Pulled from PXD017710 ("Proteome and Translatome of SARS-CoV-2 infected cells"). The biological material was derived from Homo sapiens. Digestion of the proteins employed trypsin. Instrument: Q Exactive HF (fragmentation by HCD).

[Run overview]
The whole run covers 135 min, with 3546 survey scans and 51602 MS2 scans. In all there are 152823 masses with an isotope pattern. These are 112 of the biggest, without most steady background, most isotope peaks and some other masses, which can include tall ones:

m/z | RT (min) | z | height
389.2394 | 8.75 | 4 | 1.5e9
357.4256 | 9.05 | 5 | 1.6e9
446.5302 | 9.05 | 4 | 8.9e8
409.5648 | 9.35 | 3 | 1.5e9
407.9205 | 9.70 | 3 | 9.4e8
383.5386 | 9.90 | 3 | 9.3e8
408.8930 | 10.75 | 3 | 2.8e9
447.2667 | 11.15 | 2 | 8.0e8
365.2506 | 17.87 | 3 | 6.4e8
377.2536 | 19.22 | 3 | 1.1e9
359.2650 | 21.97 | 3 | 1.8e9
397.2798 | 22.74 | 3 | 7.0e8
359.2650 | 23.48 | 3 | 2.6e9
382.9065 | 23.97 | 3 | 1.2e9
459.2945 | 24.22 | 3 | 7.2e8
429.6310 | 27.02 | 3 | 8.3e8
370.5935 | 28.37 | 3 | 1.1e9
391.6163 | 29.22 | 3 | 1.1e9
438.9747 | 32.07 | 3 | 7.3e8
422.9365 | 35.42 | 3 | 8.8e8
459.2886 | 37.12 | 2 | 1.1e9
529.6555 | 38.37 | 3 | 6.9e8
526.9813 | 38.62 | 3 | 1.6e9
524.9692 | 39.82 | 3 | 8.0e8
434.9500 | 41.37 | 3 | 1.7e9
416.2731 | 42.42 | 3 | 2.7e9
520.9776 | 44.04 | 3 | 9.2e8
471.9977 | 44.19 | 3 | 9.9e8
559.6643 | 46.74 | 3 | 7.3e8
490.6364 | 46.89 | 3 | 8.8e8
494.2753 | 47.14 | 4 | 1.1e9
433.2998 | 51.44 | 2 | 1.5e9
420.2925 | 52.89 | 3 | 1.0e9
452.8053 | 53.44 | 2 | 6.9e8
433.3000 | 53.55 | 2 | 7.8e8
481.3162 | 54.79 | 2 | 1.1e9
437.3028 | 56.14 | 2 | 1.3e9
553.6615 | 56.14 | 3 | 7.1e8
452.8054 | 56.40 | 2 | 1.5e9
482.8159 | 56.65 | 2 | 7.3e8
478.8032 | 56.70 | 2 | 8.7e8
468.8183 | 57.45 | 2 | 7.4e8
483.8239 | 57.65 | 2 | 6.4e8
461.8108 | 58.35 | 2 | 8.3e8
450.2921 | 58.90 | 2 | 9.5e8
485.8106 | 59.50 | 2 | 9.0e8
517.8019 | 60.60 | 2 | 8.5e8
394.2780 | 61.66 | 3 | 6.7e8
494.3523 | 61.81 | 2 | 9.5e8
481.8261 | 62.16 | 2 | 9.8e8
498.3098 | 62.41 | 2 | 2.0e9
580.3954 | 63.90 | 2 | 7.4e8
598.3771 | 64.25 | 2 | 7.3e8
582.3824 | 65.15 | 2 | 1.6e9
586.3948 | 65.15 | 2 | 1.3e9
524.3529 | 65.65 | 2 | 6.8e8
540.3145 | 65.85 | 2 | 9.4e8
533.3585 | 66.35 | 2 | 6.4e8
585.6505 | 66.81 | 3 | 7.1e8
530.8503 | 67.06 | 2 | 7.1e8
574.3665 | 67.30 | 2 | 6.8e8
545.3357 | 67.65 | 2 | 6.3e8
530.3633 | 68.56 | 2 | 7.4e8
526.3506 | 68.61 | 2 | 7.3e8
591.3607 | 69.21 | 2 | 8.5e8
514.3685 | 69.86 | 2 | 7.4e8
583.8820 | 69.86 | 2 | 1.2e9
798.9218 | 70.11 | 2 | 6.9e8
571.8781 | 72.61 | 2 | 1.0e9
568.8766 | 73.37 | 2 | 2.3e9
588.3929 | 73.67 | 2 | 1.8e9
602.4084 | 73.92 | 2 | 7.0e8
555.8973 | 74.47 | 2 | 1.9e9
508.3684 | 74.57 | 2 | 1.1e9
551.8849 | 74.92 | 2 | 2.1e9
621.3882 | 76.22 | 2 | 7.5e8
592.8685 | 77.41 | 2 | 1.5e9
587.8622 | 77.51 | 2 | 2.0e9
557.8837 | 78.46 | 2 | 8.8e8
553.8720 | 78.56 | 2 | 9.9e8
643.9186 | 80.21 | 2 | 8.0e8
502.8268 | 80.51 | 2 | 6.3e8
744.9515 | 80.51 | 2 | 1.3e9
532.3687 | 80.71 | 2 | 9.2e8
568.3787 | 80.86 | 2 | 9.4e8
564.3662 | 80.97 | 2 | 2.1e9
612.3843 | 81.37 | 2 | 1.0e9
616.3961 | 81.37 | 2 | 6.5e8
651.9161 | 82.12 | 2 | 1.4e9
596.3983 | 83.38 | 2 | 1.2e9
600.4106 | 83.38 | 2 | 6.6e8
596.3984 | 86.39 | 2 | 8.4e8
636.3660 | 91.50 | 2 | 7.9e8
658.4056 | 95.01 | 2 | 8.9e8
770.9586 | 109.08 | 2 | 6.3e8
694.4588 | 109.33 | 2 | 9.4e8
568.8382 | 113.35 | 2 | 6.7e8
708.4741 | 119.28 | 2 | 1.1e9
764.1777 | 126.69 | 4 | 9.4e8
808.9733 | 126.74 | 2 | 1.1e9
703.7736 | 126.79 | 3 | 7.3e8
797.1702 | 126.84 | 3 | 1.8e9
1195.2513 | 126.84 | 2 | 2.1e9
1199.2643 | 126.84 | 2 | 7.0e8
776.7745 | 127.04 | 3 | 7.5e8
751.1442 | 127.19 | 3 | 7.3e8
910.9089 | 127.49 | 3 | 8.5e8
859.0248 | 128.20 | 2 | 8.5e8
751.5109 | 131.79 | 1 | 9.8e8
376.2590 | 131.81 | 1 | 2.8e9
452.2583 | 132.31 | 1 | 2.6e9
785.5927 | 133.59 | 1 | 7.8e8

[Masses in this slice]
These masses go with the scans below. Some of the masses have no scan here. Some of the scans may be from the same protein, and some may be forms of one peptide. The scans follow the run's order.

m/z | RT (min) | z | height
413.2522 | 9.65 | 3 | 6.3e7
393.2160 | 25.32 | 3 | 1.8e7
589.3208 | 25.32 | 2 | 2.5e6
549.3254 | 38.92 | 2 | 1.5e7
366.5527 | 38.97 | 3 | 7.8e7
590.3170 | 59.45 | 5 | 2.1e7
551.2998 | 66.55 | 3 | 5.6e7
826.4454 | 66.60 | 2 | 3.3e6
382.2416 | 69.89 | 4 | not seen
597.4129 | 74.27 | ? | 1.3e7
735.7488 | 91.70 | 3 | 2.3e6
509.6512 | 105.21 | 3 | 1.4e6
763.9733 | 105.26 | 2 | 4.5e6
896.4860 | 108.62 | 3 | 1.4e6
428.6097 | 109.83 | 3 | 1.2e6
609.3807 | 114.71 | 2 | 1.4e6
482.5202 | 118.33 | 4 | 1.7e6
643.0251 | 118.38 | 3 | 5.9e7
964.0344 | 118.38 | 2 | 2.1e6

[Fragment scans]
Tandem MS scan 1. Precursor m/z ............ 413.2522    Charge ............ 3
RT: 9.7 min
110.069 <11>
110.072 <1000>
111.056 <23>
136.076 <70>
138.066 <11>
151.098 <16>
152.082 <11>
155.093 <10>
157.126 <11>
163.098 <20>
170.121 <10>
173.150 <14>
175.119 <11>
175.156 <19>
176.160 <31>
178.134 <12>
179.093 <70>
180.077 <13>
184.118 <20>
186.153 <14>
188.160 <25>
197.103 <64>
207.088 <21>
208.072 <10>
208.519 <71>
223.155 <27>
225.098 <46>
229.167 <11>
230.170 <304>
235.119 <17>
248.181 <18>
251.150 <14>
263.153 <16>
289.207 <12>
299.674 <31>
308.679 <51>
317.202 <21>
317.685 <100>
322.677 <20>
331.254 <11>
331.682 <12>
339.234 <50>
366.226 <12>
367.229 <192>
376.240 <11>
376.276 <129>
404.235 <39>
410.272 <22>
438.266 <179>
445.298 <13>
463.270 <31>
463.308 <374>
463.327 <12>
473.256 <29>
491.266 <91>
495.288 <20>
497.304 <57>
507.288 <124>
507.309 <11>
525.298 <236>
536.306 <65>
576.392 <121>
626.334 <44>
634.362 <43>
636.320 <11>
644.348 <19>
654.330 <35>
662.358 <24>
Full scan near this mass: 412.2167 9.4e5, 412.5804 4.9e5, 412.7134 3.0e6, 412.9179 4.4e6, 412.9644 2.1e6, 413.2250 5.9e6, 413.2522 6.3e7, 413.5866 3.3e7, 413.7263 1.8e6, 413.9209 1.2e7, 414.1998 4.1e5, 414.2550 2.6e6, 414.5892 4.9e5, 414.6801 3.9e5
Call: [TMT6plex]-HASHISK[TMT6plex] (0.99)
What each peak is: 110.072 -> immonium H | 184.118 -> b1 2+ | 197.103 -> internal-SH-CO | 207.088 -> internal-SH-H2O | 223.155 -> y2-H2O 2+ | 225.098 -> internal-SH | 230.170 -> tag ion | 251.150 -> internal-HI | 263.153 -> b3 2+ | 322.677 -> b4-H2O 2+ | 331.682 -> b4 2+ | 339.234 -> a1 | 367.229 -> b1 | 376.276 -> y1 | 410.272 -> a2 | 438.266 -> b2 | 445.298 -> y2-H2O | 463.308 -> y2 | 497.304 -> a3 | 507.288 -> b3-H2O | 525.298 -> b3 | 576.392 -> y3 | 634.362 -> a4 | 644.348 -> b4-H2O | 662.358 -> b4

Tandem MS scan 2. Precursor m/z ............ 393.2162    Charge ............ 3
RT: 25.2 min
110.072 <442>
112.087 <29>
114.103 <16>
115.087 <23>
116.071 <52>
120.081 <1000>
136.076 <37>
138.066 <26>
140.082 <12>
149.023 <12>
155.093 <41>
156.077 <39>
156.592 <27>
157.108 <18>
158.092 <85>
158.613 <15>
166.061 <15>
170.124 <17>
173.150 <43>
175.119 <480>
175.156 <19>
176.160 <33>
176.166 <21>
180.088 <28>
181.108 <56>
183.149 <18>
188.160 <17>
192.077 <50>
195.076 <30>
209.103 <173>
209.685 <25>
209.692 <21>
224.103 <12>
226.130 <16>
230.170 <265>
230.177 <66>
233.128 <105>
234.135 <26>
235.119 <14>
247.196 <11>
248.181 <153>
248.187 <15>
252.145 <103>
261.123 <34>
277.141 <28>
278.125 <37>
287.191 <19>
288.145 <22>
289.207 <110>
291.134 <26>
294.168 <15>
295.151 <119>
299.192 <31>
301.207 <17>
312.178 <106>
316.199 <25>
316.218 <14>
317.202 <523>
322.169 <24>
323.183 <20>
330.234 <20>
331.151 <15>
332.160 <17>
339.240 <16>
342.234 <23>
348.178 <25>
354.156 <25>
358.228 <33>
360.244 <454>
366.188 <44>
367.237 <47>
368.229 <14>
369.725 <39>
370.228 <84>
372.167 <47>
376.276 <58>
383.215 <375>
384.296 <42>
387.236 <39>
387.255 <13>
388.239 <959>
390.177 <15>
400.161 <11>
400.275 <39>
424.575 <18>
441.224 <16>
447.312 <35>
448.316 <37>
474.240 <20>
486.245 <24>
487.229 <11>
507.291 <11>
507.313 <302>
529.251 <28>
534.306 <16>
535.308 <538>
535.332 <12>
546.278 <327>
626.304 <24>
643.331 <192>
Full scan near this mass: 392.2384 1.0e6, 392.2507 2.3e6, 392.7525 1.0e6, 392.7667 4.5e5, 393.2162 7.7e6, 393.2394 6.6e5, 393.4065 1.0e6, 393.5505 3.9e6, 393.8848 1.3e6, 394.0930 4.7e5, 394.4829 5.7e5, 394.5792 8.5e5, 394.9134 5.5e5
Call: [TMT6plex]-SAFPYAHR (0.99)
What each peak is: 110.072 -> immonium H | 112.087 -> immonium R-NH3 | 120.081 -> immonium F | 136.076 -> immonium Y | 156.592 -> y2 2+ | 157.108 -> y1-H2O | 158.092 -> y1-NH3 | 175.119 -> y1 | 181.108 -> internal-AH-CO | 209.103 -> internal-AH | 230.170 -> tag ion | 233.128 -> internal-PY-CO | 261.123 -> internal-PY | 289.207 -> a1 | 294.168 -> y2-H2O | 295.151 -> y2-NH3 | 312.178 -> y2 | 317.202 -> b1 | 322.169 -> y5 2+ | 332.160 -> internal-PYA | 360.244 -> a2 | 366.188 -> y3-NH3 | 370.228 -> b2-H2O | 372.167 -> internal-YAH | 383.215 -> y3 | 388.239 -> b2 | 507.313 -> a3 | 529.251 -> y4-NH3 | 535.308 -> b3 | 546.278 -> y4 | 626.304 -> y5-NH3 | 643.331 -> y5

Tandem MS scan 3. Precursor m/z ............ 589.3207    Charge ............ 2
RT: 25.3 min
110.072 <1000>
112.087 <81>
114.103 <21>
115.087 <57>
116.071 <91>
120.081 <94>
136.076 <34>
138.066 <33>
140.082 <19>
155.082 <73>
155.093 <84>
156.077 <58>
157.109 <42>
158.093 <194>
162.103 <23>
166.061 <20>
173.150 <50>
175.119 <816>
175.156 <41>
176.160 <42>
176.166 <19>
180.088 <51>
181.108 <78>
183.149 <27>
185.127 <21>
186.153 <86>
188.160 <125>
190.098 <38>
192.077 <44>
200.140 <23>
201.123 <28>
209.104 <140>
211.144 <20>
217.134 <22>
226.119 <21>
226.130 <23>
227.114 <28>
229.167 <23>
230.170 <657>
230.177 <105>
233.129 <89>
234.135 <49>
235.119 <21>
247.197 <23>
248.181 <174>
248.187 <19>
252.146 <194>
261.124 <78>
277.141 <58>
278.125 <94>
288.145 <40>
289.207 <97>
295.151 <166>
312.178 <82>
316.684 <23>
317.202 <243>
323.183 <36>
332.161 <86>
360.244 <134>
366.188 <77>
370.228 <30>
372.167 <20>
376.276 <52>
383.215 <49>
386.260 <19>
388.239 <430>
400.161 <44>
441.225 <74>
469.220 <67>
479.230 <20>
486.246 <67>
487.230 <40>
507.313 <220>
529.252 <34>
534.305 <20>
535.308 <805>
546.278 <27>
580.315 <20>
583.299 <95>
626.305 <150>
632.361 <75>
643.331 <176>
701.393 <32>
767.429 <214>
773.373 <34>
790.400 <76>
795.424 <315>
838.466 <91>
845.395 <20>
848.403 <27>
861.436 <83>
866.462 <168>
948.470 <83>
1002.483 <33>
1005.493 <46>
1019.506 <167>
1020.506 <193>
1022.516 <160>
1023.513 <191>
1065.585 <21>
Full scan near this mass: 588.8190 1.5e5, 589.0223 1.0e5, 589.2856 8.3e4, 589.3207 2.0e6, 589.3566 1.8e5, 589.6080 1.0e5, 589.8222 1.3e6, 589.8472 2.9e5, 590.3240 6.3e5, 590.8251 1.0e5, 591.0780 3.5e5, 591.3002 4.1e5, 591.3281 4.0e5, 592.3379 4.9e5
The same neutral mass as scan 2, in a different charge state and at about the same time. The peaks in common include scan 2's b1, b2, b3, y1, y2, y3, y4 and y5.
Call: [TMT6plex]-SAFPYAHR (0.99)
What each peak is: 110.072 -> immonium H | 112.087 -> immonium R-NH3 | 120.081 -> immonium F | 136.076 -> immonium Y | 157.109 -> y1-H2O | 158.093 -> y1-NH3 | 175.119 -> y1 | 181.108 -> internal-AH-CO | 209.104 -> internal-AH | 230.170 -> tag ion | 233.129 -> internal-PY-CO | 261.124 -> internal-PY | 289.207 -> a1 | 295.151 -> y2-NH3 | 312.178 -> y2 | 317.202 -> b1 | 332.161 -> internal-PYA | 360.244 -> a2 | 366.188 -> y3-NH3 | 370.228 -> b2-H2O | 372.167 -> internal-YAH | 383.215 -> y3 | 388.239 -> b2 | 469.220 -> internal-PYAH | 479.230 -> internal-AFPY | 507.313 -> a3 | 529.252 -> y4-NH3 | 535.308 -> b3 | 546.278 -> y4 | 580.315 -> p-H2O 2+ | 626.305 -> y5-NH3 | 632.361 -> b4 | 643.331 -> y5 | 767.429 -> a5 | 773.373 -> y6-NH3 | 790.400 -> y6 | 795.424 -> b5 | 838.466 -> a6 | 861.436 -> y7 | 866.462 -> b6

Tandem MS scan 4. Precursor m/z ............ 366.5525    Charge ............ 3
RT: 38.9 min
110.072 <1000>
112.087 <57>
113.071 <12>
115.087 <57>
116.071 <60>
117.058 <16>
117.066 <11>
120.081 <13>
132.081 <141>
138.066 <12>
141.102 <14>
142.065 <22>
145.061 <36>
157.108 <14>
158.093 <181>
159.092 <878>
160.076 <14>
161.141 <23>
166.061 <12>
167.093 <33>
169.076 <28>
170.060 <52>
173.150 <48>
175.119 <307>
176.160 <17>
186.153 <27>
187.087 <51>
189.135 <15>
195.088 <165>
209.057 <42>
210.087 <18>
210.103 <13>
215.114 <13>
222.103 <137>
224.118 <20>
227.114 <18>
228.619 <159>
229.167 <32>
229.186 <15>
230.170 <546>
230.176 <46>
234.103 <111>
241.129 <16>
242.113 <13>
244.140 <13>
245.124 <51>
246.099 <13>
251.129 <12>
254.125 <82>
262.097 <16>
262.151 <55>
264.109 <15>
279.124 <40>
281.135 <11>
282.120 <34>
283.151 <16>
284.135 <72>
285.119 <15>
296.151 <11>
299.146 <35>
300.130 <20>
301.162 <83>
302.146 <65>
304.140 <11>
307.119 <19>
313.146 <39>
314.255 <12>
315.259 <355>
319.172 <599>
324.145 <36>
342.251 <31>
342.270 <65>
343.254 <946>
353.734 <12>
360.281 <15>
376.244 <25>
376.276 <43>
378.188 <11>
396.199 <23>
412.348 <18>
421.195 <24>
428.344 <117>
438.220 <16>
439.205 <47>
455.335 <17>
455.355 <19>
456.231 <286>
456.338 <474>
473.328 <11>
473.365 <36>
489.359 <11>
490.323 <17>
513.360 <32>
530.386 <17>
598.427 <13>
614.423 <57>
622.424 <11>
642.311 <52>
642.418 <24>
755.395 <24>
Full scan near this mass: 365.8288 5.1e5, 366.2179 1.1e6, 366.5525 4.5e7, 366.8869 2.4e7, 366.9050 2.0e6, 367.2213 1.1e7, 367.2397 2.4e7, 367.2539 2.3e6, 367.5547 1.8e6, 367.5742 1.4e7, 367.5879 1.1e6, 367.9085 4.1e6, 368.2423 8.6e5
Call: [TMT6plex]-LLWHGSR (0.99)
What each peak is: 110.072 -> immonium H | 112.087 -> immonium R-NH3 | 117.066 -> internal-GS-CO | 145.061 -> internal-GS | 157.108 -> y1-H2O | 158.093 -> y1-NH3 | 159.092 -> immonium W | 167.093 -> internal-HG-CO | 175.119 -> y1 | 195.088 -> internal-HG | 228.619 -> y4 2+ | 230.170 -> tag ion | 244.140 -> y2-H2O | 245.124 -> y2-NH3 | 262.151 -> y2 | 264.109 -> internal-HGS-H2O | 282.120 -> internal-HGS | 296.151 -> internal-WH-CO | 301.162 -> y3-H2O | 302.146 -> y3-NH3 | 313.146 -> y5-NH3 2+ | 315.259 -> a1 | 319.172 -> y3 | 324.145 -> internal-WH | 343.254 -> b1 | 428.344 -> a2 | 438.220 -> y4-H2O | 439.205 -> y4-NH3 | 456.231 -> y4 | 456.338 -> b2 | 614.423 -> a3 | 642.311 -> y5 | 642.418 -> b3 | 755.395 -> y6

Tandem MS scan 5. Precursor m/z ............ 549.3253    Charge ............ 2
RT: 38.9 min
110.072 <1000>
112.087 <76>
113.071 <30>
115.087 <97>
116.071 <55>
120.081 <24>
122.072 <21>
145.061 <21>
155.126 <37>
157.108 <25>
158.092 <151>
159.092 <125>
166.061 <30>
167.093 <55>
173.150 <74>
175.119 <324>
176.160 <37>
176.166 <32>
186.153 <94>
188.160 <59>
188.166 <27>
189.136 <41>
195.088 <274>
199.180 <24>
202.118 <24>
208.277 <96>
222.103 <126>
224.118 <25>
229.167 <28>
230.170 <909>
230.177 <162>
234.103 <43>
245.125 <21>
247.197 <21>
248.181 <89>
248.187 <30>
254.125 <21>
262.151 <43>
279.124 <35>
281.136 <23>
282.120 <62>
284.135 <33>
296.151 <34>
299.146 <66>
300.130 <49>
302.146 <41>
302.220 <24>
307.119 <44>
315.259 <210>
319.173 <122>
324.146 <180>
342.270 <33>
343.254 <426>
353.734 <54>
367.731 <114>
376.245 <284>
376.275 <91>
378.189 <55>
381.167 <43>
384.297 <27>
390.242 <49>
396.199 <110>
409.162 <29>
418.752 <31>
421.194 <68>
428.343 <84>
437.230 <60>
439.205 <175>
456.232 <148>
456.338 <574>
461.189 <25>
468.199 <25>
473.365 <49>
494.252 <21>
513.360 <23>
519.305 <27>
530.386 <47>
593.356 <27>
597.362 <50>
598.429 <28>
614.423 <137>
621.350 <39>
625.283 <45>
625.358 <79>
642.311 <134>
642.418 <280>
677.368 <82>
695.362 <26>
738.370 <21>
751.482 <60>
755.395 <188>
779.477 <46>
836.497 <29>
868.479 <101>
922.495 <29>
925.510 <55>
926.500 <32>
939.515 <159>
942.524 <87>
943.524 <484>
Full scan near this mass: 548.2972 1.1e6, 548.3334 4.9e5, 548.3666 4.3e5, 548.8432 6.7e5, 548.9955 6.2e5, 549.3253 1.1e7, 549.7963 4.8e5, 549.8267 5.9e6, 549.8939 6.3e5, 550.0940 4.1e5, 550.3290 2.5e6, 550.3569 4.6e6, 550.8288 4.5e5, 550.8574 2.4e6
The same neutral mass as scan 4, in a different charge state and at about the same time. The peaks in common include scan 4's b2, b3, y1, y2, y3, y4, y5 and y6.
Call: [TMT6plex]-LLWHGSR (0.99)
What each peak is: 110.072 -> immonium H | 112.087 -> immonium R-NH3 | 145.061 -> internal-GS | 157.108 -> y1-H2O | 158.092 -> y1-NH3 | 159.092 -> immonium W | 167.093 -> internal-HG-CO | 175.119 -> y1 | 195.088 -> internal-HG | 230.170 -> tag ion | 245.125 -> y2-NH3 | 262.151 -> y2 | 282.120 -> internal-HGS | 296.151 -> internal-WH-CO | 302.146 -> y3-NH3 | 315.259 -> a1 | 319.173 -> y3 | 324.146 -> internal-WH | 343.254 -> b1 | 381.167 -> internal-WHG | 390.242 -> b4 2+ | 418.752 -> b5 2+ | 428.343 -> a2 | 437.230 -> internal-LWH | 439.205 -> y4-NH3 | 456.232 -> y4 | 456.338 -> b2 | 468.199 -> internal-WHGS | 494.252 -> internal-LWHG | 614.423 -> a3 | 625.283 -> y5-NH3 | 642.311 -> y5 | 642.418 -> b3 | 738.370 -> y6-NH3 | 751.482 -> a4 | 755.395 -> y6 | 779.477 -> b4 | 836.497 -> b5

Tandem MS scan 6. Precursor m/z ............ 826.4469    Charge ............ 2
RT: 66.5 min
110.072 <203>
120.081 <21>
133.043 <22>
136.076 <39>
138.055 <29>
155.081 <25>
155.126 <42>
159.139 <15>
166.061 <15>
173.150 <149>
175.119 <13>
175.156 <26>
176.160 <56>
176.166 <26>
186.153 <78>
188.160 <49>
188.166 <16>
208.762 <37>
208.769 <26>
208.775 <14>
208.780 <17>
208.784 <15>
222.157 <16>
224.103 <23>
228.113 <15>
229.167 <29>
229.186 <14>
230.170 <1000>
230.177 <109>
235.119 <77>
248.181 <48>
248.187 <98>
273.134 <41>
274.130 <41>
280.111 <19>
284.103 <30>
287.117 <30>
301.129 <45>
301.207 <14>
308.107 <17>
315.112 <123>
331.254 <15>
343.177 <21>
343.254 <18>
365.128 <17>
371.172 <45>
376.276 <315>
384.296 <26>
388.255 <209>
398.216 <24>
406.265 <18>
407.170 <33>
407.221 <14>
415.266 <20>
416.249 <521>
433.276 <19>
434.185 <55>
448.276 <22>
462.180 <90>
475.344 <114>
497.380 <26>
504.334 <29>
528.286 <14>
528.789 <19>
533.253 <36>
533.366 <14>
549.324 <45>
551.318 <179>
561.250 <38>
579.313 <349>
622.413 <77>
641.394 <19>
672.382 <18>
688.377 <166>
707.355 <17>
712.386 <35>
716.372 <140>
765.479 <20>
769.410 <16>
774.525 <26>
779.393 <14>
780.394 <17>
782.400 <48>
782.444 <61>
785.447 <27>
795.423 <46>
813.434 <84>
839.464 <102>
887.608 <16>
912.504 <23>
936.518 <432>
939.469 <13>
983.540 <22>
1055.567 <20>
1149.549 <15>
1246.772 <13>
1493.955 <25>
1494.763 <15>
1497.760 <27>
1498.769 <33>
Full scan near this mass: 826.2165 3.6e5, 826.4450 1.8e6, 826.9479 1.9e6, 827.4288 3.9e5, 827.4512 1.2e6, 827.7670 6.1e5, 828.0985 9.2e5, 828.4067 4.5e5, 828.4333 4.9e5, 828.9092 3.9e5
Call: [TMT6plex]-WYHPGC[Carbamidomethyl]FVK[TMT6plex] (0.99)
What each peak is: 110.072 -> immonium H | 120.081 -> immonium F | 133.043 -> immonium C(cam) | 136.076 -> immonium Y | 155.081 -> internal-PG | 230.170 -> tag ion | 235.119 -> internal-HP | 273.134 -> internal-YH-CO | 280.111 -> internal-C[Carbamidomethyl]F-CO | 301.129 -> internal-YH | 308.107 -> internal-C[Carbamidomethyl]F | 315.112 -> internal-PGC[Carbamidomethyl] | 365.128 -> internal-GC[Carbamidomethyl]F | 376.276 -> y1 | 388.255 -> a1 | 416.249 -> b1 | 462.180 -> internal-PGC[Carbamidomethyl]F | 475.344 -> y2 | 551.318 -> a2 | 561.250 -> internal-PGC[Carbamidomethyl]FV | 579.313 -> b2 | 622.413 -> y3 | 688.377 -> a3 | 716.372 -> b3 | 782.444 -> y4 | 839.464 -> y5 | 936.518 -> y6

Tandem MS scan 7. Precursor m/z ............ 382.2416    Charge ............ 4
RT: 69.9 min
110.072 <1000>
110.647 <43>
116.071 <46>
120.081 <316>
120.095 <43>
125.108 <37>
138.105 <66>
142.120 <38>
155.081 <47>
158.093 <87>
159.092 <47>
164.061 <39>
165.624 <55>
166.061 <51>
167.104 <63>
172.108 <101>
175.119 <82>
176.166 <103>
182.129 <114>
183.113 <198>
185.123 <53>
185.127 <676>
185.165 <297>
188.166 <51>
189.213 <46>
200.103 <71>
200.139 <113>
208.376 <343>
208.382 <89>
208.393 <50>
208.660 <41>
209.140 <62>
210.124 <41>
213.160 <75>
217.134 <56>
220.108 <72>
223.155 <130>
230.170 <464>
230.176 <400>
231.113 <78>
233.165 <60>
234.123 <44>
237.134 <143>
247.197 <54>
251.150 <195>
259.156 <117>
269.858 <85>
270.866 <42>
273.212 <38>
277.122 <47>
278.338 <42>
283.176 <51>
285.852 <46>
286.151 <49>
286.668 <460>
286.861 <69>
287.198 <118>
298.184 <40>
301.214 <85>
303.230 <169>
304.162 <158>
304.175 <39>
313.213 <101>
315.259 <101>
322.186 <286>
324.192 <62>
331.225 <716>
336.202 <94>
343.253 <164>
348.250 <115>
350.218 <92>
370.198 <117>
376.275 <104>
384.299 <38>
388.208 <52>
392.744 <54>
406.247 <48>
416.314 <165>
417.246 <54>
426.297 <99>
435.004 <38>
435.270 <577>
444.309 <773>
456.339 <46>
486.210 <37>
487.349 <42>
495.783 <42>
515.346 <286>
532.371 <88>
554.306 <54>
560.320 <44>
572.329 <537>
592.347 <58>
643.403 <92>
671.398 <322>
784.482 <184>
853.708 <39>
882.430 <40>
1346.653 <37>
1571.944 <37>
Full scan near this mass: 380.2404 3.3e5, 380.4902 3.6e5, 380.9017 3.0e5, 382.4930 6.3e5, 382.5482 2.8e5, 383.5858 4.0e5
Call: [TMT6plex]-GGDLVLGLGALRR (0.65) or none of these (0.35)
What each peak is: 158.093 -> y1-NH3 | 175.119 -> y1 | 230.170 -> tag ion | 287.198 -> b1 | 313.213 -> y2-H2O | 331.225 -> y2 | 426.297 -> y3-H2O | 444.309 -> y3 | 515.346 -> y4 | 572.329 -> b4 | 643.403 -> a5 | 671.398 -> b5 | 784.482 -> b6

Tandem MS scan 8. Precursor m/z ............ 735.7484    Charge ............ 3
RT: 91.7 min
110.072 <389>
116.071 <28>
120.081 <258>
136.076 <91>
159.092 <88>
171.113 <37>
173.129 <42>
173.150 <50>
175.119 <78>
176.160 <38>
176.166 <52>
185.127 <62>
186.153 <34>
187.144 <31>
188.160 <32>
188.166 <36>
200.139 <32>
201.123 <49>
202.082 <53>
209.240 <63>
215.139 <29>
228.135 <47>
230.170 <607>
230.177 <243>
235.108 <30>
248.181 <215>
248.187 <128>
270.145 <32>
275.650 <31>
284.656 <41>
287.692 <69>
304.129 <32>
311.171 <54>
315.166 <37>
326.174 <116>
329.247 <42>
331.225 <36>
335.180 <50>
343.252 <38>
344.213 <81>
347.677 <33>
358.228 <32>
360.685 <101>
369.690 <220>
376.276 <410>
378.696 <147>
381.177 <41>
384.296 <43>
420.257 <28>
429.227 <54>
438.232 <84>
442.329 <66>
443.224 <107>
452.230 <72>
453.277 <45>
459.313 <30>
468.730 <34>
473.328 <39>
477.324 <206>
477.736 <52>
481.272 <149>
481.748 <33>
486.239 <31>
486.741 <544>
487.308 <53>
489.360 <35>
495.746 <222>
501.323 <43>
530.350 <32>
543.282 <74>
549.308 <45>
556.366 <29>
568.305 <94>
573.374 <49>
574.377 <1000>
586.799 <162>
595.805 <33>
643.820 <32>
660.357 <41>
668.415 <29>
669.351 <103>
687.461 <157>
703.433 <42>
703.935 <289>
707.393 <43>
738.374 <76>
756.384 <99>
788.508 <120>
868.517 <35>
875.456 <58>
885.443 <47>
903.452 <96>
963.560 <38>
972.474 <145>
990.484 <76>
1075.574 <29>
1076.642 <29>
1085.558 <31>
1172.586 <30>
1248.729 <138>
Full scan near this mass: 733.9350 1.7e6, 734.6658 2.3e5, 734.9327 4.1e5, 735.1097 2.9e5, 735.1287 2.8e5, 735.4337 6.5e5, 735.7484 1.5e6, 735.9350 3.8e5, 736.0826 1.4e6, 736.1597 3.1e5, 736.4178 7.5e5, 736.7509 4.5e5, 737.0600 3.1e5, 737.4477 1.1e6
Call: [TMT6plex]-NHSTSFSLSNLTLPTK[TMT6plex] (0.99)
What each peak is: 110.072 -> immonium H | 120.081 -> immonium F | 173.129 -> internal-SL-CO | 187.144 -> internal-LT-CO | 200.139 -> internal-NL-CO | 201.123 -> internal-SL | 202.082 -> internal-SN | 215.139 -> internal-LT | 228.135 -> internal-NL | 230.170 -> tag ion | 235.108 -> internal-SF | 275.650 -> b3-H2O 2+ | 284.656 -> b3 2+ | 287.692 -> y3 2+ | 315.166 -> internal-LSN | 326.174 -> b4-H2O 2+ | 335.180 -> b4 2+ | 344.213 -> b1 | 369.690 -> b5-H2O 2+ | 376.276 -> y1 | 378.696 -> b5 2+ | 443.224 -> b6-H2O 2+ | 452.230 -> b6 2+ | 453.277 -> a2 | 459.313 -> y2-H2O | 477.324 -> y2 | 481.272 -> b2 | 486.741 -> b7-H2O 2+ | 495.746 -> b7 2+ | 543.282 -> b8-H2O 2+ | 556.366 -> y3-H2O | 568.305 -> b3 | 574.377 -> y3 | 586.799 -> b9-H2O 2+ | 595.805 -> b9 2+ | 643.820 -> b10-H2O 2+ | 669.351 -> b4 | 687.461 -> y4 | 738.374 -> b5-H2O | 756.384 -> b5 | 788.508 -> y5 | 875.456 -> a6 | 885.443 -> b6-H2O | 903.452 -> b6 | 972.474 -> b7-H2O | 990.484 -> b7 | 1085.558 -> b8-H2O | 1172.586 -> b9-H2O

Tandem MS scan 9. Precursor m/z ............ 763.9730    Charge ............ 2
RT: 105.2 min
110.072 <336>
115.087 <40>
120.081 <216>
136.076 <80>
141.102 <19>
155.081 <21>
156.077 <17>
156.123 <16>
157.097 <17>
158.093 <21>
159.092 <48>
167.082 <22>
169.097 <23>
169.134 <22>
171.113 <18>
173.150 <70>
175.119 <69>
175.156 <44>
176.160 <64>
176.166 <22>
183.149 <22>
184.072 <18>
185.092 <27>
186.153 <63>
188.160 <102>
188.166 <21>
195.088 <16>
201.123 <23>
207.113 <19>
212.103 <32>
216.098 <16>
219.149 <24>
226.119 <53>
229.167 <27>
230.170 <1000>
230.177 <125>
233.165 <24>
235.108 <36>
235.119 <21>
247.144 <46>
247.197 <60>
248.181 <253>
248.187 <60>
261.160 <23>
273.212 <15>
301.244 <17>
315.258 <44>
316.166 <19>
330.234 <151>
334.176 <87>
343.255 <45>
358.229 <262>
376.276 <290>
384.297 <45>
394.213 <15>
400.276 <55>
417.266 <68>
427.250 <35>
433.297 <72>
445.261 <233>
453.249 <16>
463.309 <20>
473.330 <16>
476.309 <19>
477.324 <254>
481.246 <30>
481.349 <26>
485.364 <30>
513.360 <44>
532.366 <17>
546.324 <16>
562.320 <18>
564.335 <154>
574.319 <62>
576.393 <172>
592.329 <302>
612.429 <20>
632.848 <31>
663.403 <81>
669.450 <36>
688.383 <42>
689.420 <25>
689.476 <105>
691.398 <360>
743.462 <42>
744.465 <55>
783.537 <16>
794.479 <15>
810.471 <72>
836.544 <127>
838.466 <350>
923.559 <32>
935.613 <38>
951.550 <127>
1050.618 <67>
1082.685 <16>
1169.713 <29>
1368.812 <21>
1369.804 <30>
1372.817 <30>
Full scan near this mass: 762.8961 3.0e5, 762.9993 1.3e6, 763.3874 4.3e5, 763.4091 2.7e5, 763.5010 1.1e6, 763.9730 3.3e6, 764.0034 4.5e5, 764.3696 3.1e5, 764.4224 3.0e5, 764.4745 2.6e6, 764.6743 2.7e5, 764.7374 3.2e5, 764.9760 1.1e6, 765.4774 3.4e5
Call: [TMT6plex]-QSFVFIVTK[TMT6plex] (0.99)
What each peak is: 120.081 -> immonium F | 201.123 -> internal-VT | 207.113 -> internal-SF-CO | 219.149 -> internal-FV-CO | 230.170 -> tag ion | 233.165 -> internal-FI-CO | 235.108 -> internal-SF | 247.144 -> internal-FV | 261.160 -> internal-FI | 316.166 -> internal-SFV-H2O | 330.234 -> a1 | 334.176 -> internal-SFV | 358.229 -> b1 | 376.276 -> y1 | 394.213 -> internal-FVF | 417.266 -> a2 | 427.250 -> b2-H2O | 445.261 -> b2 | 477.324 -> y2 | 481.246 -> internal-SFVF | 564.335 -> a3 | 574.319 -> b3-H2O | 576.393 -> y3 | 592.329 -> b3 | 663.403 -> a4 | 689.476 -> y4 | 691.398 -> b4 | 810.471 -> a5 | 836.544 -> y5 | 838.466 -> b5 | 923.559 -> a6 | 935.613 -> y6 | 951.550 -> b6 | 1050.618 -> b7 | 1082.685 -> y7 | 1169.713 -> y8
Likely interfering peptide: [TMT6plex]-IGIVGLPNVGK[TMT6plex]/2 at m/z 763.00, with 400.276 -> b2 | 433.297 -> y2 | 513.360 -> b3 | 532.366 -> y3 | 612.429 -> b4 | 669.450 -> b5 | 743.462 -> y5

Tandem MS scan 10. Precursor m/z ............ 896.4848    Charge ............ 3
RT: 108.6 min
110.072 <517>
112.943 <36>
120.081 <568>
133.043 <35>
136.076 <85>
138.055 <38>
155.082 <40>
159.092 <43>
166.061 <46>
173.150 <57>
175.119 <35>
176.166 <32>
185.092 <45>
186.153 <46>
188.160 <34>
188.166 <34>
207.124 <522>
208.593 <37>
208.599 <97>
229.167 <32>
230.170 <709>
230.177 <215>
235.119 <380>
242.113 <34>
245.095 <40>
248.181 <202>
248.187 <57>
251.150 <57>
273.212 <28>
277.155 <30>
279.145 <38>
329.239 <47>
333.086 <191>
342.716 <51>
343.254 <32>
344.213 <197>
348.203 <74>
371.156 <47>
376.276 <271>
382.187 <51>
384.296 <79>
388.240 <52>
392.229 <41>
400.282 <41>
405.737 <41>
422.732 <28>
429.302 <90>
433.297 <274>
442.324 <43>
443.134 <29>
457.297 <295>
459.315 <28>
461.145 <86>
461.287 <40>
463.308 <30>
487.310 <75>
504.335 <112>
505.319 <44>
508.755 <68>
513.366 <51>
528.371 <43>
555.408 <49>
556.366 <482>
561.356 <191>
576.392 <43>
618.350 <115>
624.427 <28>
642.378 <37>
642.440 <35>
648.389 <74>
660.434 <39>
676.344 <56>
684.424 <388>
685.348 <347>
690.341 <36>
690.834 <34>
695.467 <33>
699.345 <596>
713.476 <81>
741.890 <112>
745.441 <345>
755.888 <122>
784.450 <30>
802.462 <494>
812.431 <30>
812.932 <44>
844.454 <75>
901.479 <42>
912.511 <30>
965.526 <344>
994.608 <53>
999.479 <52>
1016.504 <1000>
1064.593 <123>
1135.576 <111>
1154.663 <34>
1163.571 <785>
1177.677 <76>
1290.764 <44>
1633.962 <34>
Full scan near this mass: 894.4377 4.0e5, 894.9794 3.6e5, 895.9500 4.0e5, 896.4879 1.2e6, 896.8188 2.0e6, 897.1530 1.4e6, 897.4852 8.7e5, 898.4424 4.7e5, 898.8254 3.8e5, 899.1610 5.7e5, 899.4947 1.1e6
Call: [TMT6plex]-NLVQC[Carbamidomethyl]GDFPHLLVYGPSGAGK[TMT6plex] (0.99)
What each peak is: 110.072 -> immonium H | 120.081 -> immonium F | 133.043 -> immonium C(cam) | 136.076 -> immonium Y | 155.082 -> internal-GP | 185.092 -> internal-PS | 207.124 -> internal-PH-CO | 230.170 -> tag ion | 235.119 -> internal-PH | 242.113 -> internal-GPS | 251.150 -> internal-HL | 333.086 -> internal-C[Carbamidomethyl]GD | 344.213 -> b1 | 348.203 -> internal-PHL | 376.276 -> y1 | 382.187 -> internal-FPH | 429.302 -> a2 | 433.297 -> y2 | 457.297 -> b2 | 461.145 -> internal-QC[Carbamidomethyl]GD | 461.287 -> internal-PHLL | 487.310 -> y3-NH3 | 504.335 -> y3 | 528.371 -> a3 | 556.366 -> b3 | 561.356 -> y4 | 648.389 -> y5 | 684.424 -> b4 | 690.341 -> b10-H2O 2+ | 690.834 -> b10-NH3 2+ | 699.345 -> b10 2+ | 745.441 -> y6 | 755.888 -> b11 2+ | 784.450 -> y7-H2O | 802.462 -> y7 | 812.431 -> b12 2+ | 812.932 -> b12 2+ isotope | 844.454 -> b5 | 901.479 -> b6 | 965.526 -> y8 | 999.479 -> b7-NH3 | 1016.504 -> b7 | 1064.593 -> y9 | 1135.576 -> a8 | 1163.571 -> b8 | 1177.677 -> y10 | 1290.764 -> y11

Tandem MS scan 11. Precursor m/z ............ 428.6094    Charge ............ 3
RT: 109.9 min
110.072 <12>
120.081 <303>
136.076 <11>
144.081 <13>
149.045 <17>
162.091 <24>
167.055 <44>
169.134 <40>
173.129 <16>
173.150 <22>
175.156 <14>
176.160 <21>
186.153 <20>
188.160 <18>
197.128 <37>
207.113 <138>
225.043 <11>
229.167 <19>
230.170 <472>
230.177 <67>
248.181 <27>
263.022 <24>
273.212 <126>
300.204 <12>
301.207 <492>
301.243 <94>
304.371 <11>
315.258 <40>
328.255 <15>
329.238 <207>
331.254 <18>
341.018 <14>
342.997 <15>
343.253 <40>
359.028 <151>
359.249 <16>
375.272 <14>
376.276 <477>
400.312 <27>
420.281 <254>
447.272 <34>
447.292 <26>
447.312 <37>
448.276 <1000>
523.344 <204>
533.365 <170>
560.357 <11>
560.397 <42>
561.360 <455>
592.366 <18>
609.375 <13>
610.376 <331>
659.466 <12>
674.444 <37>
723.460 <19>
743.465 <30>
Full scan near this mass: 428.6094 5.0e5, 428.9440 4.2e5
Call: [TMT6plex]-AFIISFK[TMT6plex] (0.99)
What each peak is: 120.081 -> immonium F | 230.170 -> tag ion | 273.212 -> a1 | 301.207 -> b1 | 359.249 -> y1-NH3 | 376.276 -> y1 | 420.281 -> a2 | 448.276 -> b2 | 523.344 -> y2 | 533.365 -> a3 | 561.360 -> b3 | 592.366 -> y3-H2O | 610.376 -> y3 | 674.444 -> b4 | 723.460 -> y4 | 743.465 -> b5-H2O

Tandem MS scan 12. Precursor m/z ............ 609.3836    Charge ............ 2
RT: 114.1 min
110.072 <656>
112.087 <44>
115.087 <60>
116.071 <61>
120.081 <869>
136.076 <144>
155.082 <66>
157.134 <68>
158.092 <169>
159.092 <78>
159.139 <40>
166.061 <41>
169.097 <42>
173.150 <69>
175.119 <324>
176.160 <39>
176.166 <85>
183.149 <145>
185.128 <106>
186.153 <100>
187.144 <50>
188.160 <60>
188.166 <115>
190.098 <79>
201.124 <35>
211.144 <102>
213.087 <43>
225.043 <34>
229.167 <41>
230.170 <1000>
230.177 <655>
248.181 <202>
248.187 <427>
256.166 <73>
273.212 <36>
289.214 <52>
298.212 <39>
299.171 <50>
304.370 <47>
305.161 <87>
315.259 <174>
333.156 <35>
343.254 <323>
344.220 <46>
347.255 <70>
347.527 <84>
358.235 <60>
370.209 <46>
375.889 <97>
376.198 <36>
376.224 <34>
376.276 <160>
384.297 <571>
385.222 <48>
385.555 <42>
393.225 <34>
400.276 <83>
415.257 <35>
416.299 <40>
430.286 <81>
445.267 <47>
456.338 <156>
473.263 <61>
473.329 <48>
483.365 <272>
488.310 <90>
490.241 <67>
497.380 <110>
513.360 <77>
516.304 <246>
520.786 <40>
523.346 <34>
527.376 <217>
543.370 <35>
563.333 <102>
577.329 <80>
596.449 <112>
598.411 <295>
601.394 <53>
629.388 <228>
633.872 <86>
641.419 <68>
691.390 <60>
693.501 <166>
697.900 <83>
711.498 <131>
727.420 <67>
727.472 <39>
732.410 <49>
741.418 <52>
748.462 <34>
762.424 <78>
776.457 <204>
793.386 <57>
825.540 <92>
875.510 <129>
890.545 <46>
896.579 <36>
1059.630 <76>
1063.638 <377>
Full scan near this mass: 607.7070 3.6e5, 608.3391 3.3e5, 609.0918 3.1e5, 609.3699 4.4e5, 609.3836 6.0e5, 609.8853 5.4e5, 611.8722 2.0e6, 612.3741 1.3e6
Call: [TMT6plex]-LLAAINAFR (0.99)
What each peak is: 112.087 -> immonium R-NH3 | 120.081 -> immonium F | 158.092 -> y1-NH3 | 175.119 -> y1 | 230.170 -> tag ion | 256.166 -> internal-LAA | 299.171 -> internal-AIN | 305.161 -> y2-NH3 | 315.259 -> a1 | 333.156 -> internal-NAF | 343.254 -> b1 | 370.209 -> internal-AAIN | 376.198 -> y3-NH3 | 393.225 -> y3 | 456.338 -> b2 | 490.241 -> y4-NH3 | 527.376 -> b3 | 598.411 -> b4 | 691.390 -> y6 | 711.498 -> b5 | 762.424 -> y7 | 825.540 -> b6 | 875.510 -> y8 | 896.579 -> b7

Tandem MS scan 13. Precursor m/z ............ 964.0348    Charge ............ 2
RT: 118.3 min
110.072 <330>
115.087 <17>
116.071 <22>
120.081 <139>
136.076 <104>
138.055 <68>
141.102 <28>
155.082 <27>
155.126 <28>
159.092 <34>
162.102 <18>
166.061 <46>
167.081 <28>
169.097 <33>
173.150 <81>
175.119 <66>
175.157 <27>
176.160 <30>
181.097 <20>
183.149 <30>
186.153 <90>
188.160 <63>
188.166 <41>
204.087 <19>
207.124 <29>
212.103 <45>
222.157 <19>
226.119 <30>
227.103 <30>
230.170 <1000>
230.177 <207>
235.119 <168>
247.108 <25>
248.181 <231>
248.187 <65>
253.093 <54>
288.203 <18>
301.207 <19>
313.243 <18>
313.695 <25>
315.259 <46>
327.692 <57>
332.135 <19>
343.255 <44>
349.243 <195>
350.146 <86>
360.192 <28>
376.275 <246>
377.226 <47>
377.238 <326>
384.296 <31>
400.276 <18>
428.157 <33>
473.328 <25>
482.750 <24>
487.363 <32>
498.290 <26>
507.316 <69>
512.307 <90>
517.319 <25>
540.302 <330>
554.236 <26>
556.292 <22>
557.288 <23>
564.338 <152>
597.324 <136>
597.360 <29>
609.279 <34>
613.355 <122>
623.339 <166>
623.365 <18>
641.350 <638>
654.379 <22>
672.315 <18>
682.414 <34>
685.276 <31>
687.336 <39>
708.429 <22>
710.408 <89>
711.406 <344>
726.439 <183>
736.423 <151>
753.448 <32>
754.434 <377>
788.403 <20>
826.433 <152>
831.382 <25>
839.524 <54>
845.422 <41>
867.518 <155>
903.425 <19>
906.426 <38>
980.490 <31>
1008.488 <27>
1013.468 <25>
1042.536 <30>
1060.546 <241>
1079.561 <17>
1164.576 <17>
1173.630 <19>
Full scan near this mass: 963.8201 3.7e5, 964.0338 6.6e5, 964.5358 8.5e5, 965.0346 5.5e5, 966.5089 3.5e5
Call: [TMT6plex]-FYTLIPHDFGMK[TMT6plex] (0.99)
What each peak is: 110.072 -> immonium H | 120.081 -> immonium F | 136.076 -> immonium Y | 207.124 -> internal-PH-CO | 230.170 -> tag ion | 235.119 -> internal-PH | 253.093 -> internal-HD | 349.243 -> a1 | 350.146 -> internal-PHD | 376.275 -> y1 | 377.238 -> b1 | 507.316 -> y2 | 512.307 -> a2 | 540.302 -> b2 | 554.236 -> internal-PHDFG | 564.338 -> y3 | 613.355 -> a3 | 623.339 -> b3-H2O | 641.350 -> b3 | 685.276 -> internal-PHDFGM | 711.406 -> y4 | 726.439 -> a4 | 736.423 -> b4-H2O | 754.434 -> b4 | 826.433 -> y5 | 839.524 -> a5 | 867.518 -> b5 | 1042.536 -> y7-H2O | 1060.546 -> y7 | 1173.630 -> y8

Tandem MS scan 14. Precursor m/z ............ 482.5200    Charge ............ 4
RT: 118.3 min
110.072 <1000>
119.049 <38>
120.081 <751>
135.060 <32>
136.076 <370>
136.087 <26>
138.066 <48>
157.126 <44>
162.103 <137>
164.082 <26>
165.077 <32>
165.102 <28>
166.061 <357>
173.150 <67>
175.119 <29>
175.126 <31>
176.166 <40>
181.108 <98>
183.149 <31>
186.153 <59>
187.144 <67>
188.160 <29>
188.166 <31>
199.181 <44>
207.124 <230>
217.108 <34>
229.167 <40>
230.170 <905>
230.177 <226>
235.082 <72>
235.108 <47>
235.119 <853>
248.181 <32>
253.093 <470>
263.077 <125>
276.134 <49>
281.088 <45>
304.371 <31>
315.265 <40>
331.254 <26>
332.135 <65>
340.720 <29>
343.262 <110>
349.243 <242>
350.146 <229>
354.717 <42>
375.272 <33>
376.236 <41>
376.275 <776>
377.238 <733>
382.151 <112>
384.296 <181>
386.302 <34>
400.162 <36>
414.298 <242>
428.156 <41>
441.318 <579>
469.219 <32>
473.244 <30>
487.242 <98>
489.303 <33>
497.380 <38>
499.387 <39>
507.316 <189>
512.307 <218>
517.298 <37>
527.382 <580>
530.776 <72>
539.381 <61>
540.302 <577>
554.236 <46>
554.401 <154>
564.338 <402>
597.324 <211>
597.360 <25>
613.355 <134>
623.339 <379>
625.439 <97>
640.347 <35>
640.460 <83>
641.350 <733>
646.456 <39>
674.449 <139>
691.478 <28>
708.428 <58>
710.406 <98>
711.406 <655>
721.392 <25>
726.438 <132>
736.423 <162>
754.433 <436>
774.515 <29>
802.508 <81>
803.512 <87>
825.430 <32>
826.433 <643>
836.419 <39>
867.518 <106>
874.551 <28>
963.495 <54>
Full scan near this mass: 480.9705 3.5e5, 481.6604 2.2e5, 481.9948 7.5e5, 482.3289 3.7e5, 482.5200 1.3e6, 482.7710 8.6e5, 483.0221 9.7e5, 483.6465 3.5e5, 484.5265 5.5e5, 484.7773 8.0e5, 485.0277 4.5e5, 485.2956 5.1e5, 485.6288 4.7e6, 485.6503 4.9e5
Same neutral mass as scan 13, in a different charge state and at about the same time. The peaks in common include scan 13's b3, b4, b5, y1, y2, y3, y4 and y5.
Call: [TMT6plex]-FYTLIPHDFGMK[TMT6plex] (0.99)
What each peak is: 110.072 -> immonium H | 120.081 -> immonium F | 136.076 -> immonium Y | 207.124 -> internal-PH-CO | 230.170 -> tag ion | 235.119 -> internal-PH | 253.093 -> internal-HD | 349.243 -> a1 | 350.146 -> internal-PHD | 376.275 -> y1 | 377.238 -> b1 | 400.162 -> internal-HDF | 473.244 -> y6-H2O 2+ | 489.303 -> y2-H2O | 507.316 -> y2 | 512.307 -> a2 | 530.776 -> y7 2+ | 540.302 -> b2 | 554.236 -> internal-PHDFG | 564.338 -> y3 | 613.355 -> a3 | 623.339 -> b3-H2O | 641.350 -> b3 | 711.406 -> y4 | 726.438 -> a4 | 736.423 -> b4-H2O | 754.433 -> b4 | 826.433 -> y5 | 867.518 -> b5 | 963.495 -> y6

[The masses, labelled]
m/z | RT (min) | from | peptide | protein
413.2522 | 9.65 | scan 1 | [TMT6plex]-HASHISK[TMT6plex] | PARP1
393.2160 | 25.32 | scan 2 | [TMT6plex]-SAFPYAHR | PPCS
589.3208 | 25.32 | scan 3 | [TMT6plex]-SAFPYAHR | PPCS
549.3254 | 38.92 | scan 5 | [TMT6plex]-LLWHGSR | PARP1 (or a close relative)
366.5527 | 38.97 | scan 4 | [TMT6plex]-LLWHGSR | PARP1 (or a close relative)
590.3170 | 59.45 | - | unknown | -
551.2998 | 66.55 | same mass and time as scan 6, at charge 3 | [TMT6plex]-WYHPGC[Carbamidomethyl]FVK[TMT6plex] | PARP1
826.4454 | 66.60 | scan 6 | [TMT6plex]-WYHPGC[Carbamidomethyl]FVK[TMT6plex] | PARP1
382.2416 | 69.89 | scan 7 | [TMT6plex]-GGDLVLGLGALRR (uncertain) | KCNN4, if the peptide is right
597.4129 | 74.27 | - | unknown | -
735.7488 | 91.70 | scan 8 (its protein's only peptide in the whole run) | [TMT6plex]-NHSTSFSLSNLTLPTK[TMT6plex] | MADD (rests on one peptide)
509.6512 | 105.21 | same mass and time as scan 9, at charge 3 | [TMT6plex]-QSFVFIVTK[TMT6plex] | PPCS
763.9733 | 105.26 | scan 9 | [TMT6plex]-QSFVFIVTK[TMT6plex] | PPCS
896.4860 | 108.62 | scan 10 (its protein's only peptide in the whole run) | [TMT6plex]-NLVQC[Carbamidomethyl]GDFPHLLVYGPSGAGK[TMT6plex] | RFC3 (rests on one peptide)
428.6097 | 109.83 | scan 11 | [TMT6plex]-AFIISFK[TMT6plex] | PPCS
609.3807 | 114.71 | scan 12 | [TMT6plex]-LLAAINAFR | KCNN4
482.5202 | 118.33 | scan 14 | [TMT6plex]-FYTLIPHDFGMK[TMT6plex] | PARP1
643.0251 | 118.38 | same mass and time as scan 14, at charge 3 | [TMT6plex]-FYTLIPHDFGMK[TMT6plex] | PARP1
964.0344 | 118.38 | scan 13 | [TMT6plex]-FYTLIPHDFGMK[TMT6plex] | PARP1

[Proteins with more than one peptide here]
- Scans 1, 4, 5, 6, 13 and 14: 4 peptides of Poly [ADP-ribose] polymerase 1 (PARP1, P09874). These scans cover residues 157-165, 736-747, 859-865 and 934-940 of its 1014 residues. 1 of the peptides could also come from a close relative.
- Scans 2, 3, 9 and 11: 3 peptides of Phosphopantothenate--cysteine ligase (PPCS, Q9HAB8). These scans cover residues 88-95, 225-231 and 264-272 of its 311 residues.